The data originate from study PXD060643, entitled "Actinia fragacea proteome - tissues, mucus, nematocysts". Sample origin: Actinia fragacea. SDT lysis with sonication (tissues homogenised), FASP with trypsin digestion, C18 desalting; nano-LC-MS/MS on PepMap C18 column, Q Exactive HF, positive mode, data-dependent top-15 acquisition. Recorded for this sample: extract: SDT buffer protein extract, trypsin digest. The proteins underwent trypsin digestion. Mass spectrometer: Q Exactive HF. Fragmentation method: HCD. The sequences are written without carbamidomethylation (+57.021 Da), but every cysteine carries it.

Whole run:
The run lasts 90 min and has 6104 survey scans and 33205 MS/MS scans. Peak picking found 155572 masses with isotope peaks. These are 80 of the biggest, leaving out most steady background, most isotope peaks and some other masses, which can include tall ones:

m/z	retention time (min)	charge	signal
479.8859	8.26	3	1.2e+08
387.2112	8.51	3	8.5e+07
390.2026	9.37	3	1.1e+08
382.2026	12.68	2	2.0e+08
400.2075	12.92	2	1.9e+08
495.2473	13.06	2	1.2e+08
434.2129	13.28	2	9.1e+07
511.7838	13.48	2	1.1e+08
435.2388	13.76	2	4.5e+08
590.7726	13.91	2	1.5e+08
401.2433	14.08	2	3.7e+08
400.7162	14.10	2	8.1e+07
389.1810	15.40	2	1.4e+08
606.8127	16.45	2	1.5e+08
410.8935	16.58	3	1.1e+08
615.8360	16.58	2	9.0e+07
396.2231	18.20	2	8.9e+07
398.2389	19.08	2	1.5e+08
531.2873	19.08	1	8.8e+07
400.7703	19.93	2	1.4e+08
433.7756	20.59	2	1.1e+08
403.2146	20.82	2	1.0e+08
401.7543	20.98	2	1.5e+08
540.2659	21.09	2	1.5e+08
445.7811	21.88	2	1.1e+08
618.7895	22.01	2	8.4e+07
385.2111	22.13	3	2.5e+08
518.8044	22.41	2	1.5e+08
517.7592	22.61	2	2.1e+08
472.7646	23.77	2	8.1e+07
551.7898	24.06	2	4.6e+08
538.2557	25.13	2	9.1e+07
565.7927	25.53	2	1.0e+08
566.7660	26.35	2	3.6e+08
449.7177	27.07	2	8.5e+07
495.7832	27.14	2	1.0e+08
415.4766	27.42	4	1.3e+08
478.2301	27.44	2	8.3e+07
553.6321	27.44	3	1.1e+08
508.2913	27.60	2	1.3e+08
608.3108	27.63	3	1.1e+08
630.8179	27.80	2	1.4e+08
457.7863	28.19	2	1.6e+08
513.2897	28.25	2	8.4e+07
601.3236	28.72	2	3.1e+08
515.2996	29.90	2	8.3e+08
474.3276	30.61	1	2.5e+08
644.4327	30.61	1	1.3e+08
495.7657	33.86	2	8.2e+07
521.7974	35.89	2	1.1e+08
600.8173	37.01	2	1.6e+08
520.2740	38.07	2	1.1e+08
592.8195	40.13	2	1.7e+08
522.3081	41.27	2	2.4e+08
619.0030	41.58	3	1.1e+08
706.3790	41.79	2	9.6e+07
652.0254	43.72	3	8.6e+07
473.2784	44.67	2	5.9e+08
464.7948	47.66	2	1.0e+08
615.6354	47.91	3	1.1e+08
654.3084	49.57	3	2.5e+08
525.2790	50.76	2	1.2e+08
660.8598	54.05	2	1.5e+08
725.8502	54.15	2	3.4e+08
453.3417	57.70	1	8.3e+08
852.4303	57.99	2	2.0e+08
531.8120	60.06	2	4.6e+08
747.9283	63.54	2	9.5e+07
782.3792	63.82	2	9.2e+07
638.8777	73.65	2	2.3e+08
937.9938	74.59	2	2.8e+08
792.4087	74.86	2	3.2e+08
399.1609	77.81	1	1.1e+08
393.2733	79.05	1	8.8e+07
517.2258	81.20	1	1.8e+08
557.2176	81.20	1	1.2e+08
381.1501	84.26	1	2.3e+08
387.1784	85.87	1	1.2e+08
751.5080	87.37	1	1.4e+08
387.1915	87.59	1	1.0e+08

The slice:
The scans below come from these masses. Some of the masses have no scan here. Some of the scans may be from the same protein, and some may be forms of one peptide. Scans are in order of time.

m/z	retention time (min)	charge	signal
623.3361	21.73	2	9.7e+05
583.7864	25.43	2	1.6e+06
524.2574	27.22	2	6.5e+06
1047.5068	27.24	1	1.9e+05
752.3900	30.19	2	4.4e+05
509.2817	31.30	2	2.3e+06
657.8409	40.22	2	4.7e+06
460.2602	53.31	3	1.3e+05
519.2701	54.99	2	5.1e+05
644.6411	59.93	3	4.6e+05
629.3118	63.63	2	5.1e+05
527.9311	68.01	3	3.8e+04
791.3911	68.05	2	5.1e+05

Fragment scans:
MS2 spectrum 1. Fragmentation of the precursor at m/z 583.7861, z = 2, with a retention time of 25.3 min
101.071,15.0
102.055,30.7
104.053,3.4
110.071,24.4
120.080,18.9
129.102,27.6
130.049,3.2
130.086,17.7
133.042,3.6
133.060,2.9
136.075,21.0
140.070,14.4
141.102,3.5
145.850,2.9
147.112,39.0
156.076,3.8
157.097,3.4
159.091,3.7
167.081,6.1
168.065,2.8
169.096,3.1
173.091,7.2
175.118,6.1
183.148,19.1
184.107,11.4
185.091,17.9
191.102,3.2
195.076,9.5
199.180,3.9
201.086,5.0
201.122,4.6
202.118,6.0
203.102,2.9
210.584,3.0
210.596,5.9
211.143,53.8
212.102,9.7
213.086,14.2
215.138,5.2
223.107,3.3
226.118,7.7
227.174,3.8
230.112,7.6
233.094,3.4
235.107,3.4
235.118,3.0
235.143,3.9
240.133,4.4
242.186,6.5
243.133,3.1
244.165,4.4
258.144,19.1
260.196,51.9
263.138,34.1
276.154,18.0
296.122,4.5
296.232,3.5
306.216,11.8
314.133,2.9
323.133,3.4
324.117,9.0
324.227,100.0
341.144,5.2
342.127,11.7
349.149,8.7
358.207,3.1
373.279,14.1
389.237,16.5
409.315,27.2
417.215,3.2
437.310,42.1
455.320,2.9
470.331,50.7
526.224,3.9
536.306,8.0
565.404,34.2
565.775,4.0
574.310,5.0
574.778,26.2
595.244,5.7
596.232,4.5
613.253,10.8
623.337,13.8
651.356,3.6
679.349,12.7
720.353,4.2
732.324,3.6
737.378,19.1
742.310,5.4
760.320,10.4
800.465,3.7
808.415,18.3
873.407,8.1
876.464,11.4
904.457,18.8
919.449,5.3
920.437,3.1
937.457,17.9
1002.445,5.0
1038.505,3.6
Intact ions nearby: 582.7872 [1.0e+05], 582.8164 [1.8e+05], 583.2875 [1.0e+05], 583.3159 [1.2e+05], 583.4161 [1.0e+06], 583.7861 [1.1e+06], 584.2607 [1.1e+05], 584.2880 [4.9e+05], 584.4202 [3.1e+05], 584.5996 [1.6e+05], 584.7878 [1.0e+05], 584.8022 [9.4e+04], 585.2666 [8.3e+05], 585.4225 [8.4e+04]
Proposed peptide: QTEANSFLEK (prob. 99%)
Protein: Proteasome subunit alpha type (LOC116294897, A0A6P8HSN0, Actinia tenebrosa)
Fragment matches: a1 at 101.071, immonium E at 102.055, immonium F at 120.080, y1-H2O at 129.102, y1-NH3 at 130.086, y1 at 147.112, a2 at 202.118, b2-H2O at 212.102, b2-NH3 at 213.086, b2 at 230.112, y2-H2O at 258.144, y2 at 276.154, b3-H2O at 341.144, b3-NH3 at 342.127, int(NSF) at 349.149, y3 at 389.237, b5-H2O at 526.224, y4 at 536.306, precursor-H2O(2+) at 574.778, b6-H2O at 613.253, y5 at 623.337, y6-NH3 at 720.353, y6 at 737.378, b7-H2O at 760.320, y7 at 808.415, b8-H2O at 873.407, y8-H2O at 919.449, y8-NH3 at 920.437, y8 at 937.457, b9-H2O at 1002.445, y9 at 1038.505

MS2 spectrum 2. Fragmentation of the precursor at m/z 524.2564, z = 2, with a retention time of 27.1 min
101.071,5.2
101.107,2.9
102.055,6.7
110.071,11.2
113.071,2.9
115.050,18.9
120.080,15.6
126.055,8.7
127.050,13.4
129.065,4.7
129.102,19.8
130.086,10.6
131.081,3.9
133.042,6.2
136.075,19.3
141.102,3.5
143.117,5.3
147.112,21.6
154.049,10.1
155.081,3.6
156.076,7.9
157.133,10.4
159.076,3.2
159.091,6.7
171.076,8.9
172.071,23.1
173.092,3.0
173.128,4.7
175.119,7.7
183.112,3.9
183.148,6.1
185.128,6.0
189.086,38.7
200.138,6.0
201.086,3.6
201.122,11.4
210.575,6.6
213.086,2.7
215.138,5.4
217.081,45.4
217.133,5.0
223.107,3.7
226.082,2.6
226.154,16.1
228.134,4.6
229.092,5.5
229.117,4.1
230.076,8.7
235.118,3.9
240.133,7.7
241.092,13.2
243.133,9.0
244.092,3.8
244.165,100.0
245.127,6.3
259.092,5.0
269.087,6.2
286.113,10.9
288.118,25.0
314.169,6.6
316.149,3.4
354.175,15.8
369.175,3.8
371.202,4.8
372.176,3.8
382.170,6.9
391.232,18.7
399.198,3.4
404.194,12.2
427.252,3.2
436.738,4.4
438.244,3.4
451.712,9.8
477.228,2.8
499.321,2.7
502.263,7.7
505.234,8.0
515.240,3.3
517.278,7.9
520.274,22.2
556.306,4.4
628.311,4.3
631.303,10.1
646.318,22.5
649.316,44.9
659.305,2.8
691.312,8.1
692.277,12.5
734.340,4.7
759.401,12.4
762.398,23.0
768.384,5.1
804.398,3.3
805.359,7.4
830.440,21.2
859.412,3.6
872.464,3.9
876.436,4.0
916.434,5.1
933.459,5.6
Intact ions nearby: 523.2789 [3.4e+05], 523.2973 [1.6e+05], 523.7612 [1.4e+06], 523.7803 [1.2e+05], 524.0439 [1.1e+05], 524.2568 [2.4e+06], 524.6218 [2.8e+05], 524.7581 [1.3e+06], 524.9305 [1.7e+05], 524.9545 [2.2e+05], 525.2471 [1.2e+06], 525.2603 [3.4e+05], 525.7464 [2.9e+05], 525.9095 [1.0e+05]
Proposed peptide: GGGNLEEFPK (prob. 99%)
Protein: ATP synthase-coupling factor 6, mitochondrial-like (LOC116295973, A0A6P8HWS3, Actinia tenebrosa)
Fragment matches: immonium K at 101.107, immonium E at 102.055, b2 at 115.050, immonium F at 120.080, y1-H2O at 129.102, y1-NH3 at 130.086, y1 at 147.112, b3 at 172.071, y2-H2O at 226.154, int(GGN) at 229.092, y2 at 244.165, b4-NH3 at 269.087, b4 at 286.113, a5 at 371.202, int(LEE) at 372.176, b5-NH3 at 382.170, y3 at 391.232, b5 at 399.198, y4-H2O at 502.263, y4 at 520.274, y5-H2O at 631.303, y5 at 649.316, y6 at 762.398, y7-NH3 at 859.412, y7 at 876.436, y8-NH3 at 916.434, y8 at 933.459

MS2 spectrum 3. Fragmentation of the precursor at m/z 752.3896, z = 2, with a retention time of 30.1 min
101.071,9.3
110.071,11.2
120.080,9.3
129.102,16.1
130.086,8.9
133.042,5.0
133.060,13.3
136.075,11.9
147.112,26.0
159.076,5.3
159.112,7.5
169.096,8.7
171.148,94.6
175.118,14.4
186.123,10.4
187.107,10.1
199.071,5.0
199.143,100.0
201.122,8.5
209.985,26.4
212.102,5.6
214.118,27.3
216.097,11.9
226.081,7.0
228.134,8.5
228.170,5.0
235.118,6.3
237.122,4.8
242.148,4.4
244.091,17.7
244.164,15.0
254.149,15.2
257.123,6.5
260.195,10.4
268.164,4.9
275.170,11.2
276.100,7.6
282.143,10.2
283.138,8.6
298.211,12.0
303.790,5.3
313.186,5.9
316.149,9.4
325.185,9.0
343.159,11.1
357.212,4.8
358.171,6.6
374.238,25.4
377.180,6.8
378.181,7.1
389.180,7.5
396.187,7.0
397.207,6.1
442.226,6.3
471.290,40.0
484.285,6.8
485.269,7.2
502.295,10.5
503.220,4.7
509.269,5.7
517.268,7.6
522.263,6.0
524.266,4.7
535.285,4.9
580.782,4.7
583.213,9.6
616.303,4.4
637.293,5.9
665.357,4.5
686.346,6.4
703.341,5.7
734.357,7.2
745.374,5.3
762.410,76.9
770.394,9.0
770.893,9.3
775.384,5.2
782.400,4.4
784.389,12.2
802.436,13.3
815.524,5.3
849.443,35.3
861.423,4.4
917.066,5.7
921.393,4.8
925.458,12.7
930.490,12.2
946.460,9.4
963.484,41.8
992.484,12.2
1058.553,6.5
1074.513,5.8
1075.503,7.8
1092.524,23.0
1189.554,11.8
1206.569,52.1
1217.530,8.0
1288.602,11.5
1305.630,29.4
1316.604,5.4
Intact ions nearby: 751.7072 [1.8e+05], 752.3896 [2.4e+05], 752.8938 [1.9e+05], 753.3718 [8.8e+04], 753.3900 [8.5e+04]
Proposed peptide: VVVNENSPYQNIK (prob. 99%)
Protein: Spermine synthase-like (LOC116303166, A0A6P8INA0, Actinia tenebrosa)
Fragment matches: immonium Q at 101.071, y1-H2O at 129.102, y1-NH3 at 130.086, immonium Y at 136.075, y1 at 147.112, a2 at 171.148, int(VN-CO) at 186.123, b2 at 199.143, int(VN) at 214.118, int(NE-CO) at 216.097, int(NE-H2O) at 226.081, int(NI) at 228.134, int(NE) at 244.091, y2 at 260.195, b3 at 298.211, int(VVN) at 313.186, int(VNE) at 343.159, y3-NH3 at 357.212, y3 at 374.238, int(PYQ) at 389.180, int(VVNE) at 442.226, y4-H2O at 484.285, y4-NH3 at 485.269, y4 at 502.295, int(PYQN) at 503.220, b5-NH3 at 524.266, int(PYQNI) at 616.303, y5 at 665.357, y6 at 762.410, y7 at 849.443, y8-NH3 at 946.460, y8 at 963.484, y9-H2O at 1074.513, y9-NH3 at 1075.503, y9 at 1092.524, y10 at 1206.569, y11-NH3 at 1288.602, y11 at 1305.630

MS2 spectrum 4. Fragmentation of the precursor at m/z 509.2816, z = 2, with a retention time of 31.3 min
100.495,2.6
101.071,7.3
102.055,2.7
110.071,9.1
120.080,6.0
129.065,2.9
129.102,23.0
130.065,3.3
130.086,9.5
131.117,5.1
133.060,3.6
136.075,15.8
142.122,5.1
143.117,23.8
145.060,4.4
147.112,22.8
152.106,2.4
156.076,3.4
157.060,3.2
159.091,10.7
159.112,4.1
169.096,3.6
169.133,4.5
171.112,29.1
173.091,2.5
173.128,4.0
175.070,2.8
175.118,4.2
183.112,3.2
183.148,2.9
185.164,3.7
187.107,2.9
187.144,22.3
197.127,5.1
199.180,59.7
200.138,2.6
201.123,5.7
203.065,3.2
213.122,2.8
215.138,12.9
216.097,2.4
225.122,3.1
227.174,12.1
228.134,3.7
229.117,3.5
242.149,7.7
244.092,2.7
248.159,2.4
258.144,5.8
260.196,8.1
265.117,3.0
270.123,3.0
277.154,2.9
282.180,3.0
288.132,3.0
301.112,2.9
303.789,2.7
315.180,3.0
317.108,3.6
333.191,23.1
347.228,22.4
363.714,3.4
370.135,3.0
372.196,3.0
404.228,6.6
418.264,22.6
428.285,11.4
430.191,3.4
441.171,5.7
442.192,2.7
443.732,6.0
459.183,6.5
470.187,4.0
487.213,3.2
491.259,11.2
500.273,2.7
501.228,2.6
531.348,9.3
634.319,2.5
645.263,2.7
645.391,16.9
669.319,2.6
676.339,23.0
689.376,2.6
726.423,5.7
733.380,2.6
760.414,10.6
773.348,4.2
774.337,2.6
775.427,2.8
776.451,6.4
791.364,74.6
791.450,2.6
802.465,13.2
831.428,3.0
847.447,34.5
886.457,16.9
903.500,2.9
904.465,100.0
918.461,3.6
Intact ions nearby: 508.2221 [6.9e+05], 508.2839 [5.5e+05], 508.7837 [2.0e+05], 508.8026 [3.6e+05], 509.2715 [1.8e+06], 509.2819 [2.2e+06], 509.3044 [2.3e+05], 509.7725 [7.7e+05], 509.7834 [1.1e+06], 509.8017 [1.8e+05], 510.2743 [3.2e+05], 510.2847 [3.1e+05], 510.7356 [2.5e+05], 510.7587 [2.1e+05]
Proposed peptide: LGSDNLASLK (prob. 99%)
Protein: Hypoxanthine phosphoribosyltransferase (LOC116301733, A0A6P8IJT1, Actinia tenebrosa)
Fragment matches: y1-H2O at 129.102, y1-NH3 at 130.086, a2 at 143.117, y1 at 147.112, b2 at 171.112, b3 at 258.144, y2 at 260.196, int(SDN) at 317.108, y3 at 347.228, y7-NH3(2+) at 372.196, y4 at 418.264, int(SDNL) at 430.191, y9-H2O(2+) at 443.732, b5-NH3 at 470.187, b5 at 487.213, precursor-H2O(2+) at 500.273, y5 at 531.348, y6 at 645.391, y7 at 760.414, y8 at 847.447, y9-H2O at 886.457, y9 at 904.465

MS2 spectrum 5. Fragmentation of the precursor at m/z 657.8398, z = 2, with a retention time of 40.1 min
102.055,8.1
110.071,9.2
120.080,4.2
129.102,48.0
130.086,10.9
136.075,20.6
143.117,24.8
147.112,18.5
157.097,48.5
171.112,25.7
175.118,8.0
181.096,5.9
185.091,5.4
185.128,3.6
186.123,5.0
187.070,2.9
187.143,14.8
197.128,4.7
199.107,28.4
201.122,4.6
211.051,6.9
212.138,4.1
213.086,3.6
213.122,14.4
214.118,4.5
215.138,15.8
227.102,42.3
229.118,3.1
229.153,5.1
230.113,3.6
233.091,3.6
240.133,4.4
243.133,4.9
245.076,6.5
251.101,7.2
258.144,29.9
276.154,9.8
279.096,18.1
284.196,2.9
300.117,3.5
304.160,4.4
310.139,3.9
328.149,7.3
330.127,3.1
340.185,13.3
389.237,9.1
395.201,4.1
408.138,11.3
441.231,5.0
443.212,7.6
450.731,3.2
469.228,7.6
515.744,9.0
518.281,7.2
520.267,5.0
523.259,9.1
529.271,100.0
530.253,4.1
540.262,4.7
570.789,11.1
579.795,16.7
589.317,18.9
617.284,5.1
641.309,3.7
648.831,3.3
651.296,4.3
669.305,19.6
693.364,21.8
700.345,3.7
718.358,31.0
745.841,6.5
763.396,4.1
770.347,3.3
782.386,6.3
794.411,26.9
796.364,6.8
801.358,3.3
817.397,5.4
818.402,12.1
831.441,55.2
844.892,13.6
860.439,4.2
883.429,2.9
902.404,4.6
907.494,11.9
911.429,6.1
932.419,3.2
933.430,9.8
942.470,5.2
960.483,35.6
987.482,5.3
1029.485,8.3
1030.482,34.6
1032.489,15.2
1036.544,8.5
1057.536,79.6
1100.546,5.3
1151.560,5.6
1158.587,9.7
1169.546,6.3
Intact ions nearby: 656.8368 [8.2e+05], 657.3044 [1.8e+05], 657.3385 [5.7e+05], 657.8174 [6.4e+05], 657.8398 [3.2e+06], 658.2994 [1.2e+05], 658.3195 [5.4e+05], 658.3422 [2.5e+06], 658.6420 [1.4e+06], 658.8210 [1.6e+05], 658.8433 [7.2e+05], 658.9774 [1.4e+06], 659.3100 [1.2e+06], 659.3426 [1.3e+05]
Proposed peptide: GVTPEIEAEIEK (prob. 99%)
Protein: ATP synthase-coupling factor 6, mitochondrial-like (LOC116295973, A0A6P8HWS3, Actinia tenebrosa)
Fragment matches: immonium E at 102.055, a2 at 129.102, y1-NH3 at 130.086, y1 at 147.112, b2 at 157.097, int(TP-CO) at 171.112, int(TP-H2O) at 181.096, int(TP) at 199.107, int(VT) at 201.122, int(EI-CO) at 215.138, int(PE) at 227.102, b3-H2O at 240.133, int(EI) at 243.133, b3 at 258.144, y2 at 276.154, int(TPE-H2O) at 310.139, int(TPE) at 328.149, int(EAE) at 330.127, int(PEI) at 340.185, y3 at 389.237, int(TPEI) at 441.231, int(EIEA) at 443.212, int(PEIE) at 469.228, y4 at 518.281, y9-H2O(2+) at 520.267, y9(2+) at 529.271, int(PEIEA) at 540.262, y10-H2O(2+) at 570.789, y10(2+) at 579.795, y5 at 589.317, precursor-H2O(2+) at 648.831, int(PEIEAE) at 669.305, y6-H2O at 700.345, y6 at 718.358, y7 at 831.441, y8-H2O at 942.470, y8 at 960.483, y9 at 1057.536, y10 at 1158.587

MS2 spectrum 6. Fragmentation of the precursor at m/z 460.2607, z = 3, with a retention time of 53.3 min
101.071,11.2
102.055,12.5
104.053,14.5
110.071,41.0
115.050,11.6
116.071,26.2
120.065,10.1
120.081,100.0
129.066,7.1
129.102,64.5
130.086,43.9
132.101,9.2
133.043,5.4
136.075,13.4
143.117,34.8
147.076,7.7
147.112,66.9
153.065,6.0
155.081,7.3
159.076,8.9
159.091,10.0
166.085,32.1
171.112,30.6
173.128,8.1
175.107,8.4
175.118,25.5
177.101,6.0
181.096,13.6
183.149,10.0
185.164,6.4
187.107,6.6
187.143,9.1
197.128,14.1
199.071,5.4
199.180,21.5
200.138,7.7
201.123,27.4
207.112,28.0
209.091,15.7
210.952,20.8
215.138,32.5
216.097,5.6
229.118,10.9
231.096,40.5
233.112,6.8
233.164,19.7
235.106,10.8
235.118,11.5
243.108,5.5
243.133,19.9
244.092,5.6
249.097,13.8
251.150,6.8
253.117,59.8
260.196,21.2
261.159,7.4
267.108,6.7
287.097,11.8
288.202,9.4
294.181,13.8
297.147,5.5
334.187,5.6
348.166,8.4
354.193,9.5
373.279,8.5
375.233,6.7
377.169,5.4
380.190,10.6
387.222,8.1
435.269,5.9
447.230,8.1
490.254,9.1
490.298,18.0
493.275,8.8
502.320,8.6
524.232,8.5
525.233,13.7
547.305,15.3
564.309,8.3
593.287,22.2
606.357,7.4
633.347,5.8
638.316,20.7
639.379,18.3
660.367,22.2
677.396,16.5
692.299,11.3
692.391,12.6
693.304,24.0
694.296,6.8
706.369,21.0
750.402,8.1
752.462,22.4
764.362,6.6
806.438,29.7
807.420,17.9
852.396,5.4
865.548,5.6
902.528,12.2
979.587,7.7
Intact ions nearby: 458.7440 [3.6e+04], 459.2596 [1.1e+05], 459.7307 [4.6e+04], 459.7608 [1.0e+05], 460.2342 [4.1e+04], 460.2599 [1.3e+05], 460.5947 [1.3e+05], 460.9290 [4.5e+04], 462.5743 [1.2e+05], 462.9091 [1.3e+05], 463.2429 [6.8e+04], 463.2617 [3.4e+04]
Proposed peptide: LGGGDGGILHELLK (prob. 99%)
Protein: Spermine synthase-like (LOC116303166, A0A6P8INA0, Actinia tenebrosa)
Fragment matches: immonium E at 102.055, immonium H at 110.071, y1-H2O at 129.102, y1-NH3 at 130.086, a2 at 143.117, y1 at 147.112, b2 at 171.112, y3(2+) at 187.143, a3 at 200.138, y2 at 260.196, int(GGGD) at 287.097, y3 at 373.279, int(LHE) at 380.190, y9(2+) at 490.298, int(ILHE) at 493.275, y4 at 502.320, y13(2+) at 633.347, y5 at 639.379, y6 at 752.462, y7 at 865.548, y9 at 979.587

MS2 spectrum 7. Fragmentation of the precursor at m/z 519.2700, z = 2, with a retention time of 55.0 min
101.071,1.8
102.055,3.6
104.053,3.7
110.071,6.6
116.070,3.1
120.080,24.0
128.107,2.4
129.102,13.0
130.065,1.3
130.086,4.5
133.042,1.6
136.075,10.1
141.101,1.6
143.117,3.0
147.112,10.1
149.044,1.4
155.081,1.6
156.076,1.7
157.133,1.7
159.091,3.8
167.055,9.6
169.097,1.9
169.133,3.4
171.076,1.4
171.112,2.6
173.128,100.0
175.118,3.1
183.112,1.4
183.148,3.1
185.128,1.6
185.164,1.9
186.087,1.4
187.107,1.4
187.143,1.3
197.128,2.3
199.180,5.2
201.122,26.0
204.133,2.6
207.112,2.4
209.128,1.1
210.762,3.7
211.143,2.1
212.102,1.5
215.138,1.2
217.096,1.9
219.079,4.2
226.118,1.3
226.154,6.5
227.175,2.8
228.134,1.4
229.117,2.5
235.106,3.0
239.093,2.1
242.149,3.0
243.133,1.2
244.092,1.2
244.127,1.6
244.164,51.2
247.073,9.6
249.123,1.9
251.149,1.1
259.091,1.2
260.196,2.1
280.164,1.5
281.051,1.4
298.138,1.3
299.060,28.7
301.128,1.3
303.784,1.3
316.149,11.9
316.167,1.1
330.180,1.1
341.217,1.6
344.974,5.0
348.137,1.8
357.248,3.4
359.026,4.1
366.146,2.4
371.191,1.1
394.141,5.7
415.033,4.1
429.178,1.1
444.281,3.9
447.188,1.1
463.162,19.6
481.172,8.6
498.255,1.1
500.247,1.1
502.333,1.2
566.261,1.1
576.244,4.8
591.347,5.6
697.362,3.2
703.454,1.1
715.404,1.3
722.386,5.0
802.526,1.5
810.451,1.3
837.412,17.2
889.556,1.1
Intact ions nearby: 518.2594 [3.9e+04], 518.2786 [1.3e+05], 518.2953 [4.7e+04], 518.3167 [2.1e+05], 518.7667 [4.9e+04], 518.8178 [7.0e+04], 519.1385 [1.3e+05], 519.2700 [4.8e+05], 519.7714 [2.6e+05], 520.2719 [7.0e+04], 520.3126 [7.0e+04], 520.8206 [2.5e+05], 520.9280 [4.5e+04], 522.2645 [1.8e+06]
Proposed peptide: SLDMFSIPK (prob. 99%)
Protein: Hypoxanthine phosphoribosyltransferase (LOC116301733, A0A6P8IJT1, Actinia tenebrosa)
Fragment matches: immonium M at 104.053, immonium F at 120.080, y1-H2O at 129.102, y1-NH3 at 130.086, y1 at 147.112, a2 at 173.128, b2-H2O at 183.112, int(IP-CO) at 183.148, b2 at 201.122, int(FS-CO) at 207.112, int(IP) at 211.143, int(FS-H2O) at 217.096, int(DM-CO) at 219.079, y2-H2O at 226.154, int(LD) at 229.117, int(FS) at 235.106, y2 at 244.164, int(DM) at 247.073, b3-H2O at 298.138, b3 at 316.149, int(MFS-H2O) at 348.137, y3 at 357.248, int(MFS) at 366.146, int(DMF) at 394.141, b4-H2O at 429.178, y4 at 444.281, b4 at 447.188, int(DMFS) at 481.172, b5-H2O at 576.244, y5 at 591.347, y6 at 722.386, y7 at 837.412

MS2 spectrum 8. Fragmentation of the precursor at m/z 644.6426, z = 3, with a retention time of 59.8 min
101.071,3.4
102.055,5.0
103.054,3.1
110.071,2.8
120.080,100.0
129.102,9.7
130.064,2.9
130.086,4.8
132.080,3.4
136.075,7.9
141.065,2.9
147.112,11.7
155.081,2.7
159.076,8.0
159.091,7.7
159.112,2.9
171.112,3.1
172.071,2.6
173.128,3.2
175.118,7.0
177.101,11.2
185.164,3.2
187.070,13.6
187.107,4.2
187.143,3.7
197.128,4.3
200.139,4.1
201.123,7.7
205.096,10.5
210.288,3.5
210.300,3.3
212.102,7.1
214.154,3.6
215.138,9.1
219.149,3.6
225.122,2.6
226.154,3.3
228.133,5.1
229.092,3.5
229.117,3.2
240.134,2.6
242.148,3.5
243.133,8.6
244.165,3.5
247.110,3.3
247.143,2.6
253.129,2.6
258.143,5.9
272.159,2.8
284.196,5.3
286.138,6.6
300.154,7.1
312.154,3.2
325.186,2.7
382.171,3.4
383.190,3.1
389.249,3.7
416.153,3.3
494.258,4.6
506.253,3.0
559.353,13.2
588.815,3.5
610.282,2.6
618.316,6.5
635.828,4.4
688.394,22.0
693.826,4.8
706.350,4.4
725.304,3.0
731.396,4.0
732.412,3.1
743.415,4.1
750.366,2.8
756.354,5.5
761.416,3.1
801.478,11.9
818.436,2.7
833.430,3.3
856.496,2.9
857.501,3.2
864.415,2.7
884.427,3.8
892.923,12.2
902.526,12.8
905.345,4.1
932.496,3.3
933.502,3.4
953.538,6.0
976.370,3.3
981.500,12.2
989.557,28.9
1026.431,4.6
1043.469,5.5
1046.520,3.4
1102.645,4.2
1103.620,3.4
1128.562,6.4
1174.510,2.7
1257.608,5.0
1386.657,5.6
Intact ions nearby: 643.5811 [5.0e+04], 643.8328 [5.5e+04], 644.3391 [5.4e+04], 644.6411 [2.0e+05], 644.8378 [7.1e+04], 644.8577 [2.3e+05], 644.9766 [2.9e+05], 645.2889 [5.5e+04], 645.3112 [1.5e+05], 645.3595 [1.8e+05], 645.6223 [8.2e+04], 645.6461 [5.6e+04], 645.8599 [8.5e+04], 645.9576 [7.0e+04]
Proposed peptide: FGGGNLEEFPKFDFAEK (prob. 99%)
Protein: ATP synthase-coupling factor 6, mitochondrial-like (LOC116295973, A0A6P8HWS3, Actinia tenebrosa)
Fragment matches: immonium E at 102.055, immonium F at 120.080, y1-H2O at 129.102, y1-NH3 at 130.086, y1 at 147.112, int(GGG) at 172.071, a2 at 177.101, b2 at 205.096, int(GGN) at 229.092, y2-H2O at 258.143, b5-NH3 at 416.153, y4 at 494.258, y11(2+) at 693.826, int(PKFDFA) at 706.350, y12(2+) at 750.366, y6 at 756.354, y15(2+) at 864.415, y16(2+) at 892.923, y8 at 981.500, y9 at 1128.562, y10 at 1257.608, y11 at 1386.657

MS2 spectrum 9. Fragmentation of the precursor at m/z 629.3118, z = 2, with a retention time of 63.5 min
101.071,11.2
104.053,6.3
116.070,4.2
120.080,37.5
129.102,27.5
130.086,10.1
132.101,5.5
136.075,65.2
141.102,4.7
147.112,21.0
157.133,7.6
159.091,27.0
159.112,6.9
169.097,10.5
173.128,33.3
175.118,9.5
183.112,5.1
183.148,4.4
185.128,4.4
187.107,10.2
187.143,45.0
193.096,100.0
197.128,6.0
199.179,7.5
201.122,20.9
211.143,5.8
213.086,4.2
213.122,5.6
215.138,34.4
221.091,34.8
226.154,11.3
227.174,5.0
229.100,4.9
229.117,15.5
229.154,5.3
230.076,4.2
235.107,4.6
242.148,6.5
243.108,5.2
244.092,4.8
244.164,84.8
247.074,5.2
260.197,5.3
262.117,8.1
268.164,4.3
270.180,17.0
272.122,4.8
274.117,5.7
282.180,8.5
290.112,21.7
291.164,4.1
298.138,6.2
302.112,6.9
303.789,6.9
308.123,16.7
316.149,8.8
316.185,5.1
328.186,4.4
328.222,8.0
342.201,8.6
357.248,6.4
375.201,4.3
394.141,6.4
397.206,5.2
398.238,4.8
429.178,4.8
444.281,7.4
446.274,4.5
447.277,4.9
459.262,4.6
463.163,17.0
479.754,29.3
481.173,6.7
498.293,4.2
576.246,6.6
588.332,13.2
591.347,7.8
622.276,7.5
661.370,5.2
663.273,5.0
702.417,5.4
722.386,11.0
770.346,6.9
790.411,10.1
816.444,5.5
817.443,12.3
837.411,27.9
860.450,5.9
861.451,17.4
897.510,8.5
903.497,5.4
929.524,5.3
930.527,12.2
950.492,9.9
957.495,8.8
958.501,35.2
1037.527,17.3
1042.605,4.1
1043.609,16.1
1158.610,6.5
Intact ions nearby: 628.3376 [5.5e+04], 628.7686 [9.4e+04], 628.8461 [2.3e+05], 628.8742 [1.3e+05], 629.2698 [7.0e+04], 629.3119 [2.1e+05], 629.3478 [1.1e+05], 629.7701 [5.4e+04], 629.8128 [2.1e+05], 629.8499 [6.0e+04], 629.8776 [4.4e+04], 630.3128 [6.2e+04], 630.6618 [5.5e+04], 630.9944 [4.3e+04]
Relative to scan 7, this peptide measures about 220.08 Da heavier. Shared peaks include scan 7's y1, y2, y3, y4, y5, y6 and y7.
Proposed peptide: GYSLDMFSIPK (prob. 99%)
Protein: Hypoxanthine phosphoribosyltransferase (LOC116301733, A0A6P8IJT1, Actinia tenebrosa)
Fragment matches: immonium M at 104.053, immonium F at 120.080, y1-H2O at 129.102, y1-NH3 at 130.086, immonium Y at 136.075, y1 at 147.112, a2 at 193.096, b2 at 221.091, y2-H2O at 226.154, y2 at 244.164, b3-H2O at 290.112, int(SLD-H2O) at 298.138, b3 at 308.123, int(SLD) at 316.149, y3 at 357.248, int(DMF) at 394.141, y4 at 444.281, int(DMFS) at 481.173, y5 at 591.347, y6 at 722.386, y7 at 837.411, y8 at 950.492, y9 at 1037.527

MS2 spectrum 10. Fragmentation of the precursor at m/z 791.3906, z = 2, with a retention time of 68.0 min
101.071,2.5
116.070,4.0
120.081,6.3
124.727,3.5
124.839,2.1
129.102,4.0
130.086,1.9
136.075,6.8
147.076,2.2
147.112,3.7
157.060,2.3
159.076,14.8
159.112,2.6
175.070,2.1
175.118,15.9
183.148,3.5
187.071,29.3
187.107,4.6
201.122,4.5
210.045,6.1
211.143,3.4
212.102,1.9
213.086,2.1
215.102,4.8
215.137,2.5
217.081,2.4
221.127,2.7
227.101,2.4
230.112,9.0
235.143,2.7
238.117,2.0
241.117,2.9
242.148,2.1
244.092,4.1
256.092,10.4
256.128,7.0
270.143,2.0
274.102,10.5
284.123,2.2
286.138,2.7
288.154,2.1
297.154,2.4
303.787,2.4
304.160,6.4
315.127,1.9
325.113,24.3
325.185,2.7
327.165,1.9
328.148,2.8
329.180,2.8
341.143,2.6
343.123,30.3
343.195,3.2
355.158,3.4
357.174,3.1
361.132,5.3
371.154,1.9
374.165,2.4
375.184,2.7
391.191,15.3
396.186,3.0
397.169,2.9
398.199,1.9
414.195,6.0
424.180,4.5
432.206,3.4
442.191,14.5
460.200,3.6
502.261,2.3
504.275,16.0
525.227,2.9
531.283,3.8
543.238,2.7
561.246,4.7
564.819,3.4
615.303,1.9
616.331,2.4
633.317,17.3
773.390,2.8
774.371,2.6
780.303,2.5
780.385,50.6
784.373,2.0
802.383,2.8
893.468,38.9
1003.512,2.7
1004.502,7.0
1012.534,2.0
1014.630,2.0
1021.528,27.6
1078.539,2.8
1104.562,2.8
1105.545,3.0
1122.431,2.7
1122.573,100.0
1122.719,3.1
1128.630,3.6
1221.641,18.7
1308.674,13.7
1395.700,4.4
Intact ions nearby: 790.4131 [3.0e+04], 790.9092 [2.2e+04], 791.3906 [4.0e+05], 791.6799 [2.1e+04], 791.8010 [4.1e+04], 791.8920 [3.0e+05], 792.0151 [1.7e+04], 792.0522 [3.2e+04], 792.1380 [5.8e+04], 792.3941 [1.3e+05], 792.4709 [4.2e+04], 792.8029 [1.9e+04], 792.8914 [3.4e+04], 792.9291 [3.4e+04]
Proposed peptide: DASSVTQLFELSER (prob. 99%)
Protein: Proteasome subunit alpha type (LOC116294897, A0A6P8HSN0, Actinia tenebrosa)
Fragment matches: immonium Q at 101.071, immonium F at 120.081, int(SS-CO) at 147.076, int(SS-H2O) at 157.060, a2 at 159.076, int(SV-CO) at 159.112, int(SS) at 175.070, y1 at 175.118, b2 at 187.071, int(SV) at 187.107, int(VT) at 201.122, int(TQ-H2O) at 212.102, int(SE) at 217.081, int(TQ) at 230.112, int(QL) at 242.148, b3-H2O at 256.092, int(SVT-H2O) at 270.143, b3 at 274.102, int(SVT) at 288.154, y2 at 304.160, int(TQL-H2O) at 325.185, int(VTQ) at 329.180, b4-H2O at 343.123, int(TQL) at 343.195, b4 at 361.132, y3-NH3 at 374.165, int(SSVT) at 375.184, y3 at 391.191, a5 at 432.206, b5-H2O at 442.191, b5 at 460.200, y8-H2O(2+) at 502.261, y4 at 504.275, b6-H2O at 543.238, b6 at 561.246, y5-H2O at 615.303, y5 at 633.317, y6 at 780.385, b8-H2O at 784.373, b8 at 802.383, y7 at 893.468, y8-H2O at 1003.512, y8-NH3 at 1004.502, y8 at 1021.528, y9-H2O at 1104.562, y9-NH3 at 1105.545, y9 at 1122.573, y10 at 1221.641, y11 at 1308.674, y12 at 1395.700

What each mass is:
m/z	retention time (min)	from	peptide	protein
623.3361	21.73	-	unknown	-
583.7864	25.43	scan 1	QTEANSFLEK	Proteasome subunit alpha type (A0A6P8HSN0)
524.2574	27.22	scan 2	GGGNLEEFPK	ATP synthase-coupling factor 6, mitochondrial-like (A0A6P8HWS3)
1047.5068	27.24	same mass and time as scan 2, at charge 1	GGGNLEEFPK	ATP synthase-coupling factor 6, mitochondrial-like (A0A6P8HWS3)
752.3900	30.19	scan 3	VVVNENSPYQNIK	Spermine synthase-like (A0A6P8INA0)
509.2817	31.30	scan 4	LGSDNLASLK	Hypoxanthine phosphoribosyltransferase (A0A6P8IJT1)
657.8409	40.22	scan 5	GVTPEIEAEIEK	ATP synthase-coupling factor 6, mitochondrial-like (A0A6P8HWS3)
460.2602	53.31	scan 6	LGGGDGGILHELLK	Spermine synthase-like (A0A6P8INA0)
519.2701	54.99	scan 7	SLDMFSIPK	Hypoxanthine phosphoribosyltransferase (A0A6P8IJT1)
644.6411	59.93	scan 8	FGGGNLEEFPKFDFAEK	ATP synthase-coupling factor 6, mitochondrial-like (A0A6P8HWS3)
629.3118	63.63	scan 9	GYSLDMFSIPK	Hypoxanthine phosphoribosyltransferase (A0A6P8IJT1)
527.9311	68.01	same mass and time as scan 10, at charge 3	DASSVTQLFELSER	Proteasome subunit alpha type (A0A6P8HSN0)
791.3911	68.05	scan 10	DASSVTQLFELSER	Proteasome subunit alpha type (A0A6P8HSN0)

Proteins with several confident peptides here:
- Scans 1 and 10: 2 peptides of Proteasome subunit alpha type (LOC116294897, A0A6P8HSN0, Actinia tenebrosa). These scans cover residues 62-75 and 172-181 of its 246 residues.
- Scans 2, 5 and 8: 3 peptides of ATP synthase-coupling factor 6, mitochondrial-like (LOC116295973, A0A6P8HWS3, Actinia tenebrosa). These scans cover residues 66-77 and 86-102 of its 102 residues.
- Scans 3 and 6: 2 peptides of Spermine synthase-like (LOC116303166, A0A6P8INA0, Actinia tenebrosa). These scans cover residues 140-152 and 198-211 of its 366 residues.
- Scans 4, 7 and 9: 3 peptides of Hypoxanthine phosphoribosyltransferase (LOC116301733, A0A6P8IJT1, Actinia tenebrosa). These scans cover residues 15-25 and 117-126 of its 220 residues.